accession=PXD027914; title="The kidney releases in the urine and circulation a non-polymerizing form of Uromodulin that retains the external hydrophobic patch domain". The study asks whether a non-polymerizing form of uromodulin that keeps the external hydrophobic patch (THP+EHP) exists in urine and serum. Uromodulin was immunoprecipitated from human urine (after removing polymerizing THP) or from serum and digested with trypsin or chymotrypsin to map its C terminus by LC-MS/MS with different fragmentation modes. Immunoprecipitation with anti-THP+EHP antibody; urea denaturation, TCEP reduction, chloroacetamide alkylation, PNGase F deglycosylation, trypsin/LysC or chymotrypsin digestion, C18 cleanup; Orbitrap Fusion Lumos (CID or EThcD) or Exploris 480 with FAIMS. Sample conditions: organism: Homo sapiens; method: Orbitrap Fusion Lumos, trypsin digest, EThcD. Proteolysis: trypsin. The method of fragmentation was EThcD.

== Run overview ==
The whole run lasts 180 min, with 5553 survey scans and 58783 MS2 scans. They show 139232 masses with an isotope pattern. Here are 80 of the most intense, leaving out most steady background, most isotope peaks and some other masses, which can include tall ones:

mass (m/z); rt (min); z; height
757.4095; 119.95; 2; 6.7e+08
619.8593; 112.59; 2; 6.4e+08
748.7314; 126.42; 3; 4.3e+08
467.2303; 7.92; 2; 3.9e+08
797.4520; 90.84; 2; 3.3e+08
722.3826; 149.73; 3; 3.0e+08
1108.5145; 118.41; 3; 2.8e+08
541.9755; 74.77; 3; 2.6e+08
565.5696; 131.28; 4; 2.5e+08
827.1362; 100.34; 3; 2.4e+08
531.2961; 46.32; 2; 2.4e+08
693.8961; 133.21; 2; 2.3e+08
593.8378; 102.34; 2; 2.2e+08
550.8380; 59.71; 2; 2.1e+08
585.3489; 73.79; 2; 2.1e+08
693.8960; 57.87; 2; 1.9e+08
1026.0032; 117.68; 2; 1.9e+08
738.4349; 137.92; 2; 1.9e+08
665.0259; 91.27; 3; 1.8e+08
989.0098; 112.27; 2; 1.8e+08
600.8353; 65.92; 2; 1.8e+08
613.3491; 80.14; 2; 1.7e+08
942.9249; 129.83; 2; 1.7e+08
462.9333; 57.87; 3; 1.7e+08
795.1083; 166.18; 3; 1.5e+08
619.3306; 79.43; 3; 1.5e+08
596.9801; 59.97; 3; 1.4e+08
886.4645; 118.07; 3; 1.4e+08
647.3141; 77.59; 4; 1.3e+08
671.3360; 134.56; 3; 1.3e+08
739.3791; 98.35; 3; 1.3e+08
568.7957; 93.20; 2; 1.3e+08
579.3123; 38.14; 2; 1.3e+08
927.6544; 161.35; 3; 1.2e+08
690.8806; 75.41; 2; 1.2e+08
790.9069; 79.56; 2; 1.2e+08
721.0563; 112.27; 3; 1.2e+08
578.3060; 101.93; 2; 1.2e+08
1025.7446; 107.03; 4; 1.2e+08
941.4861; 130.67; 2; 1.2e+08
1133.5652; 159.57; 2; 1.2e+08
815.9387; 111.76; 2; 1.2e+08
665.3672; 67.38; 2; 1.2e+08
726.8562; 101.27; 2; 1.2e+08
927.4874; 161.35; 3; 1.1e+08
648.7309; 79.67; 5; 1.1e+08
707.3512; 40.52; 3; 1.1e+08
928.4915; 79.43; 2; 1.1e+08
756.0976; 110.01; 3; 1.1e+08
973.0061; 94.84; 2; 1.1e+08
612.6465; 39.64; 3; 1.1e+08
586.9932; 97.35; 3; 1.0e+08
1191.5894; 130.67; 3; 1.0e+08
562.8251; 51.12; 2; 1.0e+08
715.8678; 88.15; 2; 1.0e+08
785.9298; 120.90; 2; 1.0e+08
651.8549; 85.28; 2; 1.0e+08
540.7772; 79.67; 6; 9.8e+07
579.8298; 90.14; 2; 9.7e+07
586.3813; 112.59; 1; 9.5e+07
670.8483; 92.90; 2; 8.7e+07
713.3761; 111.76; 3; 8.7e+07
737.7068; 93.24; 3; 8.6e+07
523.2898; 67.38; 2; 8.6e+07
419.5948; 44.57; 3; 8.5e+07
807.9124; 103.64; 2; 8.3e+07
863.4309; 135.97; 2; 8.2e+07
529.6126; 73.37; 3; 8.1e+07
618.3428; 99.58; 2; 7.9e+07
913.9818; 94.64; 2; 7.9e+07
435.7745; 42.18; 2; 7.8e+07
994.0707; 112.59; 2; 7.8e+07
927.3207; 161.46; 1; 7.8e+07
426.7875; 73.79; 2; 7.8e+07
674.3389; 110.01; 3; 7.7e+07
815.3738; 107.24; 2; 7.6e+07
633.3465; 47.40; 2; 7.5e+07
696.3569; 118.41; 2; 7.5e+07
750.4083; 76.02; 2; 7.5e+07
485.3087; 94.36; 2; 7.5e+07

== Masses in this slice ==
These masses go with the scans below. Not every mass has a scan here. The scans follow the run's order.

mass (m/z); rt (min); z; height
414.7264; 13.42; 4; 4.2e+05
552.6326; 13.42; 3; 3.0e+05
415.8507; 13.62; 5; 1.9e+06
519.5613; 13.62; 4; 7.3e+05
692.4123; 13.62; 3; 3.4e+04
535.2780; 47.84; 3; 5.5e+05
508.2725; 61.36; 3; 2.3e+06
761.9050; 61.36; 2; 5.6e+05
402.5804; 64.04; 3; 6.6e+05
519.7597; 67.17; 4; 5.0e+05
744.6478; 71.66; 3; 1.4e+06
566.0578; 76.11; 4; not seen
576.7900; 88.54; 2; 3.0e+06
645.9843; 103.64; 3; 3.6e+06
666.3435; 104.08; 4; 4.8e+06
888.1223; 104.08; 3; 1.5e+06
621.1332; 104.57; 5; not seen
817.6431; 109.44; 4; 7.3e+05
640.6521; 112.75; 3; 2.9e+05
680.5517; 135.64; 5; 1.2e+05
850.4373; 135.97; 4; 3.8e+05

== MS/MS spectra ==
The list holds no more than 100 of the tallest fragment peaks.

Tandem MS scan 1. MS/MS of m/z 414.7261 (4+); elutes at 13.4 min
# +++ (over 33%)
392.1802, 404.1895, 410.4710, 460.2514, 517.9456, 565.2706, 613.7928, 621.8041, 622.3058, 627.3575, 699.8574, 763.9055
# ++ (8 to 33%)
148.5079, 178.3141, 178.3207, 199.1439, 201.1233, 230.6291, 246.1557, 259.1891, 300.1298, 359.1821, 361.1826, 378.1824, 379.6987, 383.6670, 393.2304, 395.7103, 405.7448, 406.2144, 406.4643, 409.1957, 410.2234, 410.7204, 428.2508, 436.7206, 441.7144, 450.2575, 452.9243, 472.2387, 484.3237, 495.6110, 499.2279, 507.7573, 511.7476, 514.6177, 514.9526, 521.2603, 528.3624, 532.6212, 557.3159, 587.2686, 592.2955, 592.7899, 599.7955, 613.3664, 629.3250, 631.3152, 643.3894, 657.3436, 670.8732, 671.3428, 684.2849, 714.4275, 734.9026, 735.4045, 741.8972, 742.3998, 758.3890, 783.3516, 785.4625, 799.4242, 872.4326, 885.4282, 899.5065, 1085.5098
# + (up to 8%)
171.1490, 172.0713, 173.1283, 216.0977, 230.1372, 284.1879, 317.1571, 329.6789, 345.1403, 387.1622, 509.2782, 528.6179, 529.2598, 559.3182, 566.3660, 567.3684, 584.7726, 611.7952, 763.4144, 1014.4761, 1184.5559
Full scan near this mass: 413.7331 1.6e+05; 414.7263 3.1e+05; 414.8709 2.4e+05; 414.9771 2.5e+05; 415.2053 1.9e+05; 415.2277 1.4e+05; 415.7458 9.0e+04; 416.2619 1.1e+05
Marked peaks:
ion	m/z
y11++	557.3159
y13+++	452.9243
y14+++	495.6110
y15+++	514.6177
z2	259.1891
z5	528.3624
z6	643.3894
z7	714.4275
z8	785.4625
z9	899.5065
z9++	450.2575
z12++	627.3575
z13++	670.8732
z14++	734.9026
z15++	763.4144
z15+++	509.2782
b2	172.0713
b3	300.1298
b4	387.1622
c3	317.1571
c4	404.1895
c6	657.3436
c7	758.3890
c7++	379.6987
c8	872.4326
c8++	436.7206
c9++	472.2387
c10++	507.7573
c11++	565.2706
c13++	671.3428
c14++	699.8574
c15++	763.9055
b6-H2O	622.3058
precursor-H2O++++	410.2234
precursor-NH3++++	410.4710
internal QS	216.0977
precursor-NH3++++ 13C	410.7204
y15+++ 13C	514.9526
z14++ 13C	735.4045
Leading candidate: NGQSRPTNAADLVGKK
Confidence in the match: 99%

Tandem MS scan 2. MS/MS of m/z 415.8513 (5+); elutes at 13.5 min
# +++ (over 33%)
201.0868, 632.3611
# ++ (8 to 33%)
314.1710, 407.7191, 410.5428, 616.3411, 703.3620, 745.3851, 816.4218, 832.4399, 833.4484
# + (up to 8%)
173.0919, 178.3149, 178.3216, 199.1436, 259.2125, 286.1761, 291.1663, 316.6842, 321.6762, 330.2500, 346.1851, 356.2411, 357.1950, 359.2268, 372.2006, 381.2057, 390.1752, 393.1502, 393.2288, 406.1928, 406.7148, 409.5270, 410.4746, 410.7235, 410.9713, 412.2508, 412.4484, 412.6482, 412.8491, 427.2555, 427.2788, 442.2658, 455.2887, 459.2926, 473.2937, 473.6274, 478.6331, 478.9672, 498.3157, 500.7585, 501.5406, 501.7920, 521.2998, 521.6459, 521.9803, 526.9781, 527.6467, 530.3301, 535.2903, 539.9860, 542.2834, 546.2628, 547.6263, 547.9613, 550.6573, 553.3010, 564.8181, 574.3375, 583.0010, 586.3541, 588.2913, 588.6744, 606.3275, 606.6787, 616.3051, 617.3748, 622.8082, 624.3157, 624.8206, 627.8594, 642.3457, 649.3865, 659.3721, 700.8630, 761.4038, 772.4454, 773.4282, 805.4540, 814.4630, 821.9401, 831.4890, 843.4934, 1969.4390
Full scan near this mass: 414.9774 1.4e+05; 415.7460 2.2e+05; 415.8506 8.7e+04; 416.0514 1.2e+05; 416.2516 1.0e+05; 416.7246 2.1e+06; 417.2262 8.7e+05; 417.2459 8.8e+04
Marked peaks:
ion	m/z
y14+++	478.6331
y15+++	521.6459
z3	356.2411
z4	427.2788
z5	498.3157
z12++	617.3748
z14+++	473.2937
z16+++	539.9860
z17+++	583.0010
z18+++	606.6787
b4	442.2658
b6	642.3457
b6++	321.6762
b7++	357.1950
c2	259.2125
c3	330.2500
c4	459.2926
c5	530.3301
c6	659.3721
c8	843.4934
c10++	521.2998
c11++	564.8181
c15+++	526.9781
c16+++	550.6573
c17+++	574.3375
c19+++	649.3865
b15-H2O++	772.4454
precursor-H2O^5	412.2508
precursor-NH3^5	412.4484
precursor-NH3^5 13C	412.6482
precursor-NH3^5 13C2	412.8491
z14+++ 13C	473.6274
y14+++ 13C	478.9672
y15+++ 13C	521.9803
Leading candidate: KLAEAEALTPSKPKPAAKPK
Confidence in the match: 90%
Probable co-eluting peptide: AEIIDGSK, charge 2, m/z 416.72; its peaks: b2 201.0868, y3 291.1663, b3 314.1710, y4 406.1928, b4 427.2555, b5 542.2834, y6 632.3611, y7 761.4038

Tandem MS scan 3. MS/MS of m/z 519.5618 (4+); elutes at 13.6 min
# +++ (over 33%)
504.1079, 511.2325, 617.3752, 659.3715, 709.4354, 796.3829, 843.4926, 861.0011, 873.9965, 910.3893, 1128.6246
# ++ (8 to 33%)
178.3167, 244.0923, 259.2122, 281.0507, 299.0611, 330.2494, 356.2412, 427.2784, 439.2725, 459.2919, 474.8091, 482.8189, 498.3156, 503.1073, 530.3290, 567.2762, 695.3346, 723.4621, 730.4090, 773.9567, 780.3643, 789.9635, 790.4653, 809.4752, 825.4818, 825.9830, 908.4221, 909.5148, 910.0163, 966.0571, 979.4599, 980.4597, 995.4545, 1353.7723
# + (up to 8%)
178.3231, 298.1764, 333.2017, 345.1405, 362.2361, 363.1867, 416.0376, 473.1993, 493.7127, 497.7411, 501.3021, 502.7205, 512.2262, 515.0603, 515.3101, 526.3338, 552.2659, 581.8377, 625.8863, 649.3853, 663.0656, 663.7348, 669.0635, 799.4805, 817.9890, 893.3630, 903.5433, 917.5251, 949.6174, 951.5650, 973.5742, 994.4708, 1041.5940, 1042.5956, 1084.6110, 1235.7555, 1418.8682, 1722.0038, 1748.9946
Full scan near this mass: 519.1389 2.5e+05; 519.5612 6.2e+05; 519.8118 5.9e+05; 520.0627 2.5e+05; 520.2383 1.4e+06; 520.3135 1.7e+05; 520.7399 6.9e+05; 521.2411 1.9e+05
The same neutral mass as scan 2, in a different charge state and at about the same time. Shared peaks include scan 2's c5, c6, c8, c19+++, z3, z4, z5 and z12++.
Marked peaks:
ion	m/z
y9++	482.8189
y10++	526.3338
y18++	917.5251
z3	356.2412
z4	427.2784
z5	498.3156
z7	723.4621
z7++	362.2361
z9++	474.8091
z12++	617.3752
z14++	709.4354
z15++	773.9567
z16++	809.4752
z17++	873.9965
z18++	909.5148
z19++	966.0571
c2	259.2122
c3	330.2494
c4	459.2919
c5	530.3290
c6	659.3715
c7	730.4090
c8	843.4926
c10	1041.5940
c11	1128.6246
c13	1353.7723
c15++	789.9635
c16++	825.4818
c17++	861.0011
c19++	973.5742
c19+++	649.3853
z9+H	949.6174
z14+H	1418.8682
precursor-H2O++++	515.0603
precursor-H2O++++ 13C	515.3101
c15++ 13C	790.4653
c16++ 13C	825.9830
z18++ 13C	910.0163
Leading candidate: KLAEAEALTPSKPKPAAKPK
Confidence in the match: 99%

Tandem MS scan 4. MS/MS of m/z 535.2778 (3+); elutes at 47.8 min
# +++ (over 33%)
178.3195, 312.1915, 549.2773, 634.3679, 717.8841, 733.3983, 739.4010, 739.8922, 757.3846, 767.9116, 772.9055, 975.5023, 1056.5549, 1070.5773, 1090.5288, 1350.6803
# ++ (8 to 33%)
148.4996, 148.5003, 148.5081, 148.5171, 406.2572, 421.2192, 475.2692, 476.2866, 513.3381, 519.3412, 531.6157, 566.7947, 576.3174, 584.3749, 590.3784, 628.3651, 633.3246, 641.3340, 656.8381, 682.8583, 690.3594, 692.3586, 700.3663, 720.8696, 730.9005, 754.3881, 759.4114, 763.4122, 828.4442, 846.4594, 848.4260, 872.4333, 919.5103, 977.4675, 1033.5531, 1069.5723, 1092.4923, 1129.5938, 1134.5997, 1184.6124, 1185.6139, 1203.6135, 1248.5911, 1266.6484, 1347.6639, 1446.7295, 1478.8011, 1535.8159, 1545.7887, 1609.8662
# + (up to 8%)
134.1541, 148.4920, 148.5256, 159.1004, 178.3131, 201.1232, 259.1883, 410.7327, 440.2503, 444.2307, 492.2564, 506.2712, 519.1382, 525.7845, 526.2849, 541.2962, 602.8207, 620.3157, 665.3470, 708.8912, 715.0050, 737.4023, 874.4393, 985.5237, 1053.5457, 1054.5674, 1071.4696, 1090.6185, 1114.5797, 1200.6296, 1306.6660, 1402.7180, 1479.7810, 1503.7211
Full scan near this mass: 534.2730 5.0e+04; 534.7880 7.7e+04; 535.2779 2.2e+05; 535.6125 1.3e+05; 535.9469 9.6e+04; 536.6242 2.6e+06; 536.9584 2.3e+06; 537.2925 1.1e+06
Marked peaks:
ion	m/z
y10	1129.5938
y11	1200.6296
y13++	700.3663
z1	159.1004
z4	513.3381
z5	628.3651
z7	872.4333
z8	985.5237
z9	1056.5549
z11	1184.6124
z12++	656.8381
z13++	692.3586
z14++	720.8696
c4	421.2192
c5	492.2564
c6	549.2773
c7	620.3157
c8	733.3983
c9	848.4260
c10	977.4675
c11	1092.4923
c12	1248.5911
c13	1347.6639
c14	1446.7295
y9-H2O	1054.5674
z10+H	1114.5797
z11+H	1185.6139
Leading candidate: FGAQAGAIDEDRVVR
Confidence in the match: 99%

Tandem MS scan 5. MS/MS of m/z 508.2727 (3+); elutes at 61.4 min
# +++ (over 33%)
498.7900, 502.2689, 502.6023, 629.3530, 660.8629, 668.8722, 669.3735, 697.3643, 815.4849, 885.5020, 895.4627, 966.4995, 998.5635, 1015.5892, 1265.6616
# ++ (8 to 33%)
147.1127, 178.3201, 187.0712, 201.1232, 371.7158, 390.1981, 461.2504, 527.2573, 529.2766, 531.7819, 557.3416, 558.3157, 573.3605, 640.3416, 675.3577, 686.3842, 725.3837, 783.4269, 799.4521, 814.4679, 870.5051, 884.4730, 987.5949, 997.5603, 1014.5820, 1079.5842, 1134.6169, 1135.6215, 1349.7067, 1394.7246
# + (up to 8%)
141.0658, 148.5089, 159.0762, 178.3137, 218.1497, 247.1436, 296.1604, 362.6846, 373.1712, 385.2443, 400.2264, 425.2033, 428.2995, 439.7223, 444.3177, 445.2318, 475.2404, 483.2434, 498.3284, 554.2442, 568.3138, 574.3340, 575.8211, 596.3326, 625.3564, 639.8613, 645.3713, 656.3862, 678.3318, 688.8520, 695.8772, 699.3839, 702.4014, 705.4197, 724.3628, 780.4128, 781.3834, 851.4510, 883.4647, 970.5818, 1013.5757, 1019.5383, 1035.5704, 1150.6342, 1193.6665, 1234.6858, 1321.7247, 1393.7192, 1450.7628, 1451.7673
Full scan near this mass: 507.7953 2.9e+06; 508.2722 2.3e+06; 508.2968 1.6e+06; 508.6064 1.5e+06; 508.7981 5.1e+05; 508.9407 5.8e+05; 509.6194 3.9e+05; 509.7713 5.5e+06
Marked peaks:
ion	m/z
y1	147.1127
y3	461.2504
y4	574.3340
y5	645.3713
y6++	371.7158
y7	799.4521
y7++	400.2264
y9	1013.5757
y10	1150.6342
y10++	575.8211
y11++	625.3564
y12++	668.8722
z3	445.2318
z4	558.3157
z5	629.3530
z7	783.4269
z8	884.4730
z9	997.5603
z10	1134.6169
z12++	660.8629
z13++	725.3837
b2	187.0712
b4	373.1712
b7	724.3628
b7++	362.6846
b8	781.3834
b9++	439.7223
b10++	475.2404
b11++	531.7819
b13++	688.8520
c4	390.1981
c5	527.2573
c6	640.3416
c9	895.4627
c10	966.4995
c11	1079.5842
c12	1265.6616
c13	1393.7192
c13++	697.3643
y8-NH3	883.4647
z9+H	998.5635
z10+H	1135.6215
z11+H	1234.6858
z12+H	1321.7247
z13+H	1450.7628
a2	159.0762
precursor-H2O+++	502.2689
precursor-H2O+++ 13C	502.6023
y12++ 13C	669.3735
c13 13C	1394.7246
z13+H 13C	1451.7673
Leading candidate: GESVHITGPAIWQK
Confidence in the match: 99%
Probable co-eluting peptide: QALEELIAK, charge 2, m/z 507.80; its peaks: y2 218.1497, y4 444.3177, y5 573.3605, y6 702.4014, y7 815.4849

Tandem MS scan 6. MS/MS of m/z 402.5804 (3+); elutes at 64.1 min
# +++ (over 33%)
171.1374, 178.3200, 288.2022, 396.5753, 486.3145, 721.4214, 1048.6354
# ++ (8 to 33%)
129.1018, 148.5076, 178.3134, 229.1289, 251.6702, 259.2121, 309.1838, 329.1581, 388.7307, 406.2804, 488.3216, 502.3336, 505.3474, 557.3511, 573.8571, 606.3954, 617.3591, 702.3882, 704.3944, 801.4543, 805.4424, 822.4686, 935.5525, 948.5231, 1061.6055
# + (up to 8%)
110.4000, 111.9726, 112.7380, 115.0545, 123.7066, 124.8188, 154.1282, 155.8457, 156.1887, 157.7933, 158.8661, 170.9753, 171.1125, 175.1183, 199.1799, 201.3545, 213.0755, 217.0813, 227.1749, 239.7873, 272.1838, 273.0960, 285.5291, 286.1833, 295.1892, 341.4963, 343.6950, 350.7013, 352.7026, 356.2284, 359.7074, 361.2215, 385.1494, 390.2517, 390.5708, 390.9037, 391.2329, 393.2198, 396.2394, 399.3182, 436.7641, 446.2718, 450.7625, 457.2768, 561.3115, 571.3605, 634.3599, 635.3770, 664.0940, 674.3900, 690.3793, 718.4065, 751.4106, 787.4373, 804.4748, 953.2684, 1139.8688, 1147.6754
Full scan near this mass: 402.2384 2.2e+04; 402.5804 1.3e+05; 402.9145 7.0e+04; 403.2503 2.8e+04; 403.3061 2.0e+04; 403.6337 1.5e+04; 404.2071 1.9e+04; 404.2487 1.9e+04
Marked peaks:
ion	m/z
y1	175.1183
y2	288.2022
y4	502.3336
y4++	251.6702
y5	617.3591
y5++	309.1838
y6	718.4065
y6++	359.7074
z2	272.1838
z4	486.3145
z6	702.3882
z7	801.4543
z8	948.5231
z9	1061.6055
b4	488.3216
b5++	295.1892
b6	704.3944
b6++	352.7026
b7	805.4424
c2	259.2121
c3	406.2804
c4	505.3474
c5	606.3954
c6	721.4214
c7	822.4686
c8	935.5525
c9	1048.6354
y6-H2O++	350.7013
b5-H2O	571.3605
b5-H2O++	286.1833
b6-H2O++	343.6950
b7-H2O	787.4373
b8-H2O++	450.7625
precursor-H2O+++	396.5753
internal IL-CO	199.1799
internal TD	217.0813
internal IL	227.1749
Leading candidate: KIFVTDTILR
Confidence in the match: 99%

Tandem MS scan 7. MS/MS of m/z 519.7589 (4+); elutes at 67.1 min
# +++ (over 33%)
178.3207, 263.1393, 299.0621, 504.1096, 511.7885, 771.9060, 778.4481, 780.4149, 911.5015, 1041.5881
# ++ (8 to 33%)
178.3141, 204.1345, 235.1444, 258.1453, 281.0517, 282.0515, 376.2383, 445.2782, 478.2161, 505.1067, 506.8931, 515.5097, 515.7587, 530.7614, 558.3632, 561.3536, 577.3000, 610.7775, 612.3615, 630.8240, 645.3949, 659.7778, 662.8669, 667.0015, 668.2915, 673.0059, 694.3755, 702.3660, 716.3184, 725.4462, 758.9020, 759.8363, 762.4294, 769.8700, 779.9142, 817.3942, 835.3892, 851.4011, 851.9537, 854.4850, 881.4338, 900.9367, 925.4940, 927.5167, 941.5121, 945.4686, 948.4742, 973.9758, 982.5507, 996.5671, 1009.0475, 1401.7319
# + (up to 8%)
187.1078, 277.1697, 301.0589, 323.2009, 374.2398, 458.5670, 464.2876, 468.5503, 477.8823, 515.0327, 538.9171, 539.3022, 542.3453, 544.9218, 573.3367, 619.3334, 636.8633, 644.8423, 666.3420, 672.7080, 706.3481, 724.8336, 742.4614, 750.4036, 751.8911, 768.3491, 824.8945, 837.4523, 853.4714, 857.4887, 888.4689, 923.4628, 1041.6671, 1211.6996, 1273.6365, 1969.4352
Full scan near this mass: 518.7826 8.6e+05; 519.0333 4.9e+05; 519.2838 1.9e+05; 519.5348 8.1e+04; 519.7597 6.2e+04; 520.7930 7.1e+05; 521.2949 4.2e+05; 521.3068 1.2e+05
Marked peaks:
ion	m/z
y2	204.1345
y4	445.2782
y5	558.3632
y6	645.3949
y6++	323.2009
z5	542.3453
z7	742.4614
z8	857.4887
z11++	630.8240
z13++	769.8700
z14++	851.4011
z15++	900.9367
b10++	659.7778
b11++	716.3184
b11+++	477.8823
b12++	759.8363
b12+++	506.8931
c2	277.1697
c3	376.2383
c4	539.3022
c5	702.3660
c6	817.3942
c8++	530.7614
c9++	610.7775
c10++	668.2915
c11++	724.8336
c12++	768.3491
c13++	824.8945
c14++	881.4338
c16++	973.9758
y2-NH3	187.1078
Leading candidate: MKVYYDKDC[+57.0215]DLSIIQGK
Confidence in the match: 99%

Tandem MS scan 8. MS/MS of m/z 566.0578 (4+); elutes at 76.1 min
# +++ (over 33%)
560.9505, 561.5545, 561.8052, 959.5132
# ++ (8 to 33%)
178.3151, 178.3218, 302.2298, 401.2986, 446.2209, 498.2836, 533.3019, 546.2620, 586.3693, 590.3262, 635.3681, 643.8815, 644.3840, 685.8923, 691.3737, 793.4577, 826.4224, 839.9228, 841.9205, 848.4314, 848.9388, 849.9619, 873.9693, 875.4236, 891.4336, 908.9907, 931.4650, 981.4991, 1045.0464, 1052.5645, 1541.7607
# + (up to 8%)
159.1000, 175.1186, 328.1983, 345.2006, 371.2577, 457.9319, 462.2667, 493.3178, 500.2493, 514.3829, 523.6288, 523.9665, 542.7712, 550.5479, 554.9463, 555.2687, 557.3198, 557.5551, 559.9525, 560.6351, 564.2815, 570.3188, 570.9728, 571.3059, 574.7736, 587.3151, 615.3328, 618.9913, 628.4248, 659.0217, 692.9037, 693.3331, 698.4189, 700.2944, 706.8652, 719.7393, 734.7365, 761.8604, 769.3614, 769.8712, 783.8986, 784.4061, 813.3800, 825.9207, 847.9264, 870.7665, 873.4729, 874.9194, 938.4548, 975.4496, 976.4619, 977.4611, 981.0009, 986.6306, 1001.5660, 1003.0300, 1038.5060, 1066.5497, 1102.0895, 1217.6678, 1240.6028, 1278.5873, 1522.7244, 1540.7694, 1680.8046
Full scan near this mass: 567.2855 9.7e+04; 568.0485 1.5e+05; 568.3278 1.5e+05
Marked peaks:
ion	m/z
y1	175.1186
y4	462.2667
y5	533.3019
y6	693.3331
y8	891.4336
y8++	446.2209
y14++	769.3614
z1	159.1000
z3	345.2006
z8	875.4236
z9	976.4619
z16++	874.9194
z17++	931.4650
z18++	981.0009
z19++	1045.0464
b11++	635.3681
b12++	685.8923
b14+++	523.6288
c2	302.2298
c3	401.2986
c4	514.3829
c5	628.4248
c6++	371.2577
c8++	493.3178
c10++	586.3693
c11++	643.8815
c14++	793.4577
c15++	873.4729
c16++	908.9907
c17++	959.5132
c18++	1003.0300
c19++	1052.5645
y9-NH3	975.4496
z14+H	1522.7244
precursor-H2O++++	561.5545
precursor-NH3++++	561.8052
b14+++ 13C	523.9665
c11++ 13C	644.3840
c15++ 13C	873.9693
z9 13C	977.4611
z18++ 13C	981.4991
Leading candidate: RKVLNIFPSVDTPTC[+57.0215]ATSVR
Confidence in the match: 99%

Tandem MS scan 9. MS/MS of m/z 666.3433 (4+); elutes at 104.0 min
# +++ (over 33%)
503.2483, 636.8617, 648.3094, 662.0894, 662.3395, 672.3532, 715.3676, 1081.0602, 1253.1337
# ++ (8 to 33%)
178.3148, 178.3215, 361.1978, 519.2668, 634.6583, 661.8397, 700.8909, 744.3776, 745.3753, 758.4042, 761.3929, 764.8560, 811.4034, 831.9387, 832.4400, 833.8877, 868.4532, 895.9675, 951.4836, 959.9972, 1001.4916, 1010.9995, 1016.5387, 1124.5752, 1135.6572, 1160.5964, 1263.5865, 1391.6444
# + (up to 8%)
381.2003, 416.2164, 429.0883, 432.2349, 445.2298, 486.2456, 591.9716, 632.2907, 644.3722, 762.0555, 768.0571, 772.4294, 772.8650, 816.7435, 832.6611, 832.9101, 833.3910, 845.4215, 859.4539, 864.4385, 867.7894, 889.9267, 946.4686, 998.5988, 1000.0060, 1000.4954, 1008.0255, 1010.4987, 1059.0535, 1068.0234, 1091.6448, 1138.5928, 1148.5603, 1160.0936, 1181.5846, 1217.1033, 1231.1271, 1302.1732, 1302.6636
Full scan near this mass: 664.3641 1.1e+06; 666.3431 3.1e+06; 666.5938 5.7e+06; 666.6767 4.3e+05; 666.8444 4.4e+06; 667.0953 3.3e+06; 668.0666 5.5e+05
Marked peaks:
ion	m/z
y2	361.1978
y3	432.2349
y4	519.2668
y5	648.3094
y6	761.3929
y6++	381.2003
y7++	445.2298
y12++	772.8650
y20+++	816.7435
z3	416.2164
z4	503.2483
z5	632.2907
z6	745.3753
z8	1001.4916
z9	1148.5603
z10	1263.5865
z11	1391.6444
z12++	764.8560
z13++	833.3910
z14++	889.9267
z15++	946.4686
z16++	1010.4987
z20+++	811.4034
b15+++	591.9716
b16++	951.4836
b16+++	634.6583
b17++	1008.0255
b17+++	672.3532
b18+++	715.3676
b19+++	744.3776
b20+++	768.0571
c6	644.3722
c7	772.4294
c9	998.5988
c10	1135.6572
c11++	636.8617
c12++	700.8909
c13++	758.4042
c14++	831.9387
c15++	895.9675
c16++	959.9972
c17++	1016.5387
c18++	1081.0602
c19++	1124.5752
c20++	1160.0936
c21++	1253.1337
precursor-H2O++++	661.8397
precursor-NH3++++	662.0894
precursor-NH3++++ 13C	662.3395
c14++ 13C	832.4400
z13++ 13C	833.8877
z16++ 13C	1010.9995
c20++ 13C	1160.5964
Leading candidate: LTAQVNQIIHHQDFQQLESAWR
Confidence in the match: 99%

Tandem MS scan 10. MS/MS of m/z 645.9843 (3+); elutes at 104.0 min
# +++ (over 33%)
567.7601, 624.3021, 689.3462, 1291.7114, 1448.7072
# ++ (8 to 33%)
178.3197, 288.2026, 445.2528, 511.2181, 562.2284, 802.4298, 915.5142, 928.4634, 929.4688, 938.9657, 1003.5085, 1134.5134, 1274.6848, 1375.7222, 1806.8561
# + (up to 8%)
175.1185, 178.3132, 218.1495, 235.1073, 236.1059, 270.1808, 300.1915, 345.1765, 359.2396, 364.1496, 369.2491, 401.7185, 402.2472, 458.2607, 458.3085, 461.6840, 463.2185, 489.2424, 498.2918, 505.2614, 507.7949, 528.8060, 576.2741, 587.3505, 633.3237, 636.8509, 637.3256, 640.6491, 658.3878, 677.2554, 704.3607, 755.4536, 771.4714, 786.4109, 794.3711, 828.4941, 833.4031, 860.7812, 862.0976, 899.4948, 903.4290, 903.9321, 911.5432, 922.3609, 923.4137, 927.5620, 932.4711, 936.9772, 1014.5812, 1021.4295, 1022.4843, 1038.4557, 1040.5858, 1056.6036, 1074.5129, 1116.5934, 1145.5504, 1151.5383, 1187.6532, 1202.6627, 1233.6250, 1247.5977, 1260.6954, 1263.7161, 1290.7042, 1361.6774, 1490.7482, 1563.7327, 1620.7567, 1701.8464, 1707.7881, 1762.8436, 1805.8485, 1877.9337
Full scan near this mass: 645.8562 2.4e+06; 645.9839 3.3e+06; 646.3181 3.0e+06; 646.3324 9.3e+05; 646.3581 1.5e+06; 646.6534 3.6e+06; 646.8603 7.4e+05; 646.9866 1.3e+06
Marked peaks:
ion	m/z
y5	505.2614
y7	689.3462
y7++	345.1765
y8	802.4298
y8++	401.7185
y9	915.5142
y9++	458.2607
y10	1014.5812
y10++	507.7949
z5	489.2424
z6	576.2741
z8	786.4109
z9	899.4948
z12	1260.6954
z13	1375.7222
z14	1490.7482
z16	1701.8464
b8	922.3609
b9	1021.4295
b10	1134.5134
b11	1247.5977
c2	236.1059
c5	562.2284
c6	677.2554
c9	1038.4557
c10	1151.5383
c12	1361.6774
c13	1448.7072
c14	1563.7327
c15	1620.7567
c16	1707.7881
c17	1806.8561
c17-H	1805.8485
Leading candidate: M[+15.9949]ANPDDYVVLIPSDGSVK
Confidence in the match: 99%
Probable co-eluting peptide: SFEVGLAEVAIR, charge 2, m/z 645.86; its peaks: y1 175.1185, b2 235.1073, y2 288.2026, y3 359.2396, b3 364.1496, y4 458.3085, b4 463.2185, y5 587.3505, b6 633.3237, y6 658.3878, b7 704.3607, y7 771.4714, y8 828.4941, b8 833.4031, y9 927.5620, b9 932.4711, b10 1003.5085, y10 1056.6036, b11 1116.5934

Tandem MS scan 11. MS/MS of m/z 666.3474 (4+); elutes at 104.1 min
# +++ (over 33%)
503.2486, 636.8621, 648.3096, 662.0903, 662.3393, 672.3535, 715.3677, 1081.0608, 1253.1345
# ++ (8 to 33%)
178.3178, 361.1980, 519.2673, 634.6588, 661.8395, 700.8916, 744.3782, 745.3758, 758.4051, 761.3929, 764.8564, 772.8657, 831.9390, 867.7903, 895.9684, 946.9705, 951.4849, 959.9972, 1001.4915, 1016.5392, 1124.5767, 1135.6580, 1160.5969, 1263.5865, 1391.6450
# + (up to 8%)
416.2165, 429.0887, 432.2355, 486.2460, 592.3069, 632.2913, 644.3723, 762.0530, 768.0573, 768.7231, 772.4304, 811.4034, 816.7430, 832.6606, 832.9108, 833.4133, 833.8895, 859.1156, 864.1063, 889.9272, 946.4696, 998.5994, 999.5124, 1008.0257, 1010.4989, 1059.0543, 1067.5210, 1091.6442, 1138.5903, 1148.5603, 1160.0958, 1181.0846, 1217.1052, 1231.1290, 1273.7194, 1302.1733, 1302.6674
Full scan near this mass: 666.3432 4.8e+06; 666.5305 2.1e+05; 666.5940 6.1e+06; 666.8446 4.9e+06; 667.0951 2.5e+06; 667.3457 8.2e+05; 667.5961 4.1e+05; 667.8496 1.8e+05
Same precursor as scan 9 and at about the same time. The peaks in common include that scan's z9, z10, z11, z12++, z14++, z15++, z16++ and z20+++.
Marked peaks:
ion	m/z
y2	361.1980
y3	432.2355
y4	519.2673
y5	648.3096
y6	761.3929
y12++	772.8657
y20+++	816.7430
z3	416.2165
z4	503.2486
z5	632.2913
z6	745.3758
z8	1001.4915
z9	1148.5603
z10	1263.5865
z11	1391.6450
z12++	764.8564
z14++	889.9272
z15++	946.4696
z16++	1010.4989
z17++	1067.5210
z19++	1181.0846
z20+++	811.4034
b16++	951.4849
b16+++	634.6588
b17++	1008.0257
b17+++	672.3535
b18+++	715.3677
b19+++	744.3782
b20+++	768.0573
c6	644.3723
c7	772.4304
c9	998.5994
c10	1135.6580
c11++	636.8621
c12++	700.8916
c13++	758.4051
c14++	831.9390
c15++	895.9684
c16++	959.9972
c17++	1016.5392
c18++	1081.0608
c19++	1124.5767
c20++	1160.0958
c21++	1253.1345
precursor-H2O++++	661.8395
precursor-NH3++++	662.0903
precursor-NH3++++ 13C	662.3393
z15++ 13C	946.9705
c20++ 13C	1160.5969
Leading candidate: LTAQVNQIIHHQDFQQLESAWR
Confidence in the match: 90%

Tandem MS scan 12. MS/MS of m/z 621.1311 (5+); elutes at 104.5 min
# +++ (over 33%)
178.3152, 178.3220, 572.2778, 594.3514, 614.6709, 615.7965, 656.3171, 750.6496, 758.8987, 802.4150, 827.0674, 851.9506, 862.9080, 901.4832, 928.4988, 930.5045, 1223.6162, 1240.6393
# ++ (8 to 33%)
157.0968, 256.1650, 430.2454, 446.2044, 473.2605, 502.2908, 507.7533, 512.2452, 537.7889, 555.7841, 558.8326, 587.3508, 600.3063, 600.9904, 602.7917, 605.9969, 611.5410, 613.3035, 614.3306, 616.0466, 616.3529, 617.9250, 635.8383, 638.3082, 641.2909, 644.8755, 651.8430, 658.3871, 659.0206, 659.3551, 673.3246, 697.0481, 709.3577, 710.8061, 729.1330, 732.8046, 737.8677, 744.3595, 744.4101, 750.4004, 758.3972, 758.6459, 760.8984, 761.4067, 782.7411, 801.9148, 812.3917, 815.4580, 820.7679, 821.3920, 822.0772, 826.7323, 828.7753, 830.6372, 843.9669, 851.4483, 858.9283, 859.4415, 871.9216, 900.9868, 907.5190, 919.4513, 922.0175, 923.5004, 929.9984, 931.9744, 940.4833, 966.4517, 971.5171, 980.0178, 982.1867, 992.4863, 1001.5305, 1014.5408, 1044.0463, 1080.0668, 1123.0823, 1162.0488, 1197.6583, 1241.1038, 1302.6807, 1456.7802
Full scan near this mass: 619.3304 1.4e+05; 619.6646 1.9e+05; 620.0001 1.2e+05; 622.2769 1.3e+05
Marked peaks:
ion	m/z
y19+++	659.0206
z8++	473.2605
z17++	900.9868
z17+++	600.9904
z19++	980.0178
z26+++	928.4988
b9++	507.7533
b17+++	600.3063
c12	1302.6807
c12++	651.8430
c13++	709.3577
c14++	737.8677
c20++	1044.0463
c22++	1123.0823
c23+++	782.7411
c26+++	901.4832
c28+++	982.1867
b10-NH3++	555.7841
y19+++ 13C	659.3551
Leading candidate: SSQHIYAQVISADGNKVLASASTLDKELR
Confidence in the match: 98%

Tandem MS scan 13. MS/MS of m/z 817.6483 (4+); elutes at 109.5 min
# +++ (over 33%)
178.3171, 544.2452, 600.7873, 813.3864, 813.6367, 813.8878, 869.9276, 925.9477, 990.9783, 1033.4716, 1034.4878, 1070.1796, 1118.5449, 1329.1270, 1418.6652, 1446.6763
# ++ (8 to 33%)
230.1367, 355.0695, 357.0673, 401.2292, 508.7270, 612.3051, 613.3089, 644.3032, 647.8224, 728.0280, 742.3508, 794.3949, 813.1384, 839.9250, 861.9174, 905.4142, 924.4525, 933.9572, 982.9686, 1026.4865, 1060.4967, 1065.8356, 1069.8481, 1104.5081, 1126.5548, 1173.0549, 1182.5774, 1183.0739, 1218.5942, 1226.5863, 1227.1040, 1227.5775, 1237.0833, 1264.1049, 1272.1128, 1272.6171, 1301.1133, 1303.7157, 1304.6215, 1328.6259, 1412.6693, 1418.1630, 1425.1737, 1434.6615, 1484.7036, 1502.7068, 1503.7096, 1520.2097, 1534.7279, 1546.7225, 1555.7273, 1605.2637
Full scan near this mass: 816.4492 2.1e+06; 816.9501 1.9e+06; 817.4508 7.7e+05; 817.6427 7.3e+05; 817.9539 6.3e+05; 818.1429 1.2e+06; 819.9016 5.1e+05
Marked peaks:
ion	m/z
y16++	869.9276
y17++	933.9572
y18++	990.9783
y19++	1034.4878
y21++	1126.5548
z2	230.1367
z8	924.4525
z11++	612.3051
z12++	647.8224
z16++	861.9174
z17++	925.9477
z18++	982.9686
z19++	1026.4865
z21++	1118.5449
z22++	1182.5774
z23++	1264.1049
z24++	1328.6259
c3	401.2292
c5	613.3089
c6	742.3508
c7	905.4142
c21++	1173.0549
c22++	1237.0833
c23++	1301.1133
c26++	1446.6763
c27++	1520.2097
c28++	1555.7273
b14-H2O++	813.8878
b27-H2O++	1502.7068
precursor-H2O++++	813.1384
precursor-NH3++++	813.3864
precursor-NH3++++ 13C	813.6367
z22++ 13C	1183.0739
z24++ 13C	1329.1270
Leading candidate: HFVDPEYKALSNQDAELAALDQQHPGFAR
Confidence in the match: 99%

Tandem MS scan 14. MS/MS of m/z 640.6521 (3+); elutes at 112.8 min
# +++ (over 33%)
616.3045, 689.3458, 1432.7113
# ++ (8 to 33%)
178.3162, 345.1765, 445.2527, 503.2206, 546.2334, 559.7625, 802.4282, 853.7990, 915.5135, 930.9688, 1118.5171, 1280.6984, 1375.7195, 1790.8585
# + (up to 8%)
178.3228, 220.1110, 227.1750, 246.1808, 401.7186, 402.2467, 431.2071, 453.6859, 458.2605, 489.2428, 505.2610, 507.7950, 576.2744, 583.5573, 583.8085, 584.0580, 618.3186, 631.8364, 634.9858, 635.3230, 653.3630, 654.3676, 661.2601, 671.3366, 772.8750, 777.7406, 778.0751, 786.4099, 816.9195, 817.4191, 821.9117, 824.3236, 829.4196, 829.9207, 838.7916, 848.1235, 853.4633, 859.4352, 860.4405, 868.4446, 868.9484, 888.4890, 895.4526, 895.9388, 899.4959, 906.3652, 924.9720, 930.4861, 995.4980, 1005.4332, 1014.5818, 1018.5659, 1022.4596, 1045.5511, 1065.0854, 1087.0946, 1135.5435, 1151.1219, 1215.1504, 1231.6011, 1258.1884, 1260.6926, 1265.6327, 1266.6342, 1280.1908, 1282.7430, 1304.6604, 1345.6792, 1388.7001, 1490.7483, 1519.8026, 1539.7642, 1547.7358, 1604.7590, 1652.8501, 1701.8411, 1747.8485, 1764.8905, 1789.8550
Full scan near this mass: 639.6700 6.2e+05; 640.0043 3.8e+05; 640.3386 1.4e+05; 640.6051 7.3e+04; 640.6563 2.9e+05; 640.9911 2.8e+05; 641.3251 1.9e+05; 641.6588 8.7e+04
Against scan 10, the neutral mass is about 16.00 Da lighter. Recurring here: scan 10's z5, z6, z8, z9, z12, z13, z14 and z16. Shifted by that mass: that scan's b8 to 906.3652, b9 to 1005.4332, b10 to 1118.5171, b11 to 1231.6011, c2 to 220.1110.
Marked peaks:
ion	m/z
y2	246.1808
y5	505.2610
y7	689.3458
y7++	345.1765
y8	802.4282
y8++	401.7186
y9	915.5135
y9++	458.2605
y10	1014.5818
y10++	507.7950
y16++	859.4352
z5	489.2428
z6	576.2744
z8	786.4099
z9	899.4959
z12	1260.6926
z13	1375.7195
z14	1490.7483
z16	1701.8411
b8	906.3652
b9	1005.4332
b10	1118.5171
b11	1231.6011
c2	220.1110
c4	431.2071
c5	546.2334
c6	661.2601
c7	824.3236
c9	1022.4596
c10	1135.5435
c12	1345.6792
c13	1432.7113
c14	1547.7358
c15	1604.7590
c17	1790.8585
y7-H2O	671.3366
c17-H	1789.8550
internal LI	227.1750
Leading candidate: MANPDDYVVLIPSDGSVK
Confidence in the match: 99%

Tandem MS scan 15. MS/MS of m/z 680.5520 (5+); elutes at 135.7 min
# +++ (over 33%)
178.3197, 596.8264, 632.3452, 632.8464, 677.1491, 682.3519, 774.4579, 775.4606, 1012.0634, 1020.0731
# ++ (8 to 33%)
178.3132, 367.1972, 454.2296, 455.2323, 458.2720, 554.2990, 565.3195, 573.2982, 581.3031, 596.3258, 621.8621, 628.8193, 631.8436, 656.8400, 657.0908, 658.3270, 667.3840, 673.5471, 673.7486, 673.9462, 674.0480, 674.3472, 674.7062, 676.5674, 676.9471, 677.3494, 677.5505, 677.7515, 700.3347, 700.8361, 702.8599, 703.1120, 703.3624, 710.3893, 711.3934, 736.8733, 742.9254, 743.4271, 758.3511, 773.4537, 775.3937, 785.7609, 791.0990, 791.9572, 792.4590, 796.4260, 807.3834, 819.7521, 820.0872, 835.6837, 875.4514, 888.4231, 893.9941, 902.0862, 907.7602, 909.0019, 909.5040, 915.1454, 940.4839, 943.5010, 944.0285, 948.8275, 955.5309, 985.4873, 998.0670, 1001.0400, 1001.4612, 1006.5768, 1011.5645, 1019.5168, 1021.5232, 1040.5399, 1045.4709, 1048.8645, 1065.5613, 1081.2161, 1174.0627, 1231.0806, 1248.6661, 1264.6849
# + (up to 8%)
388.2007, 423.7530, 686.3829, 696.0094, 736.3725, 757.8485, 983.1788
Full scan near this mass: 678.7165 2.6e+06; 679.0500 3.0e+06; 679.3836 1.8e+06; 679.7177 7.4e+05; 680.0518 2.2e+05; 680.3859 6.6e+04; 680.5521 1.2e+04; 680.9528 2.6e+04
Marked peaks:
ion	m/z
y4	458.2720
y5	573.2982
y6	674.3472
y7	775.3937
y7++	388.2007
y21+++	791.0990
z6	658.3270
z9	943.5010
z16++	893.9941
z16+++	596.3258
z18++	1001.0400
z19++	1065.5613
z21+++	785.7609
z24+++	940.4839
z25+++	983.1788
b22+++	875.4514
c5	581.3031
c8	1045.4709
c11++	700.3347
c12++	757.8485
c13++	807.3834
c16++	985.4873
c20+++	819.7521
c28+++	1081.2161
precursor-H2O^5	676.9471
precursor-NH3^5	677.1491
precursor-NH3^5 13C	677.3494
precursor-NH3^5 13C2	677.5505
precursor-NH3^5 13C3	677.7515
c11++ 13C	700.8361
c12++ 13C	758.3511
c20+++ 13C	820.0872
Leading candidate: YTGNKDYWKPEDVKIDNLIFAITTDPSVR
Confidence in the match: 99%

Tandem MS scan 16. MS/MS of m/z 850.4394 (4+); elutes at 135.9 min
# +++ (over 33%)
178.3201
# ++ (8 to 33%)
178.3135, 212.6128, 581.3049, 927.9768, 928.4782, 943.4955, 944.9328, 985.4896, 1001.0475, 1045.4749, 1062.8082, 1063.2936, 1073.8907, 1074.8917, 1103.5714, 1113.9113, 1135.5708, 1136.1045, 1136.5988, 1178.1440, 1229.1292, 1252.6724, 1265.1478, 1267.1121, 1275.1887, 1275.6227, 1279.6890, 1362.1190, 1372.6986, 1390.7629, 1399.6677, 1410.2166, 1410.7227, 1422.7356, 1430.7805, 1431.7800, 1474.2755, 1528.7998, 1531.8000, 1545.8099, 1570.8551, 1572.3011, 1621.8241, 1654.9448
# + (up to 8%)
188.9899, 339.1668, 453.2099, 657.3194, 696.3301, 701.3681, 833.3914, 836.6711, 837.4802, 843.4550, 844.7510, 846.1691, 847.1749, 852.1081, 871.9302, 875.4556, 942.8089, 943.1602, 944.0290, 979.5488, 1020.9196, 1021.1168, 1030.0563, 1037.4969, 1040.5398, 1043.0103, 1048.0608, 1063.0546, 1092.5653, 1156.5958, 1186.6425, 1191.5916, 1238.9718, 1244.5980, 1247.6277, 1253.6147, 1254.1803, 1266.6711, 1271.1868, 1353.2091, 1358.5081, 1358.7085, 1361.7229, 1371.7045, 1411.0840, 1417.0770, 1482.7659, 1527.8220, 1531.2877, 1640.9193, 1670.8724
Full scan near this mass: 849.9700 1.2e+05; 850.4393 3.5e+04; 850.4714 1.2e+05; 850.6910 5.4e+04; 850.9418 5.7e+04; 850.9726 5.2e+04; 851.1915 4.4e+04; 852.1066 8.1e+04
Same neutral mass as scan 15, in a different charge state and at about the same time. Recurring here: that scan's b22+++, c5, c8, c16++, z9 and z18++.
Marked peaks:
ion	m/z
z9	943.4955
z13	1430.7805
z14	1545.8099
z18++	1001.0475
z21++	1178.1440
z22++	1271.1868
z24++	1410.2166
z25++	1474.2755
z26++	1531.2877
z28+++	1073.8907
b22+++	875.4556
b24+++	942.8089
c3	339.1668
c4	453.2099
c5	581.3049
c6	696.3301
c8	1045.4749
c11	1399.6677
c15++	927.9768
c16++	985.4896
c16+++	657.3194
c20++	1229.1292
c23++	1371.7045
z13+H	1431.7800
b21-NH3++	1247.6277
c15++ 13C	928.4782
z24++ 13C	1410.7227
z26++ 13C	1531.8000
Leading candidate: YTGNKDYWKPEDVKIDNLIFAITTDPSVR
Confidence in the match: 99%

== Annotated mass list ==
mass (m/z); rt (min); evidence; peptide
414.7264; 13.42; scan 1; NGQSRPTNAADLVGKK
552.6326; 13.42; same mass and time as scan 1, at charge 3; NGQSRPTNAADLVGKK
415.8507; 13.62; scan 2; KLAEAEALTPSKPKPAAKPK
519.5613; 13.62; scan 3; KLAEAEALTPSKPKPAAKPK
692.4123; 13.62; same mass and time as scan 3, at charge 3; KLAEAEALTPSKPKPAAKPK
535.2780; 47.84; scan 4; FGAQAGAIDEDRVVR
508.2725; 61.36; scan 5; GESVHITGPAIWQK
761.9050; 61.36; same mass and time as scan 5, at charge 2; GESVHITGPAIWQK
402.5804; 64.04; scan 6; KIFVTDTILR
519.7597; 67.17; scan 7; MKVYYDKDC[+57.0215]DLSIIQGK
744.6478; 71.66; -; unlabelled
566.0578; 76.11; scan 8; RKVLNIFPSVDTPTC[+57.0215]ATSVR
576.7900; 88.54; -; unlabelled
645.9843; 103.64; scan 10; M[+15.9949]ANPDDYVVLIPSDGSVK
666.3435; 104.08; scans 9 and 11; LTAQVNQIIHHQDFQQLESAWR
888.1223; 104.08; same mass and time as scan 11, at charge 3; LTAQVNQIIHHQDFQQLESAWR
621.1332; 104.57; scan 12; SSQHIYAQVISADGNKVLASASTLDKELR
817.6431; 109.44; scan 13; HFVDPEYKALSNQDAELAALDQQHPGFAR
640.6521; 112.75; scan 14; MANPDDYVVLIPSDGSVK
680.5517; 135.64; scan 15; YTGNKDYWKPEDVKIDNLIFAITTDPSVR
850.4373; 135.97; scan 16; YTGNKDYWKPEDVKIDNLIFAITTDPSVR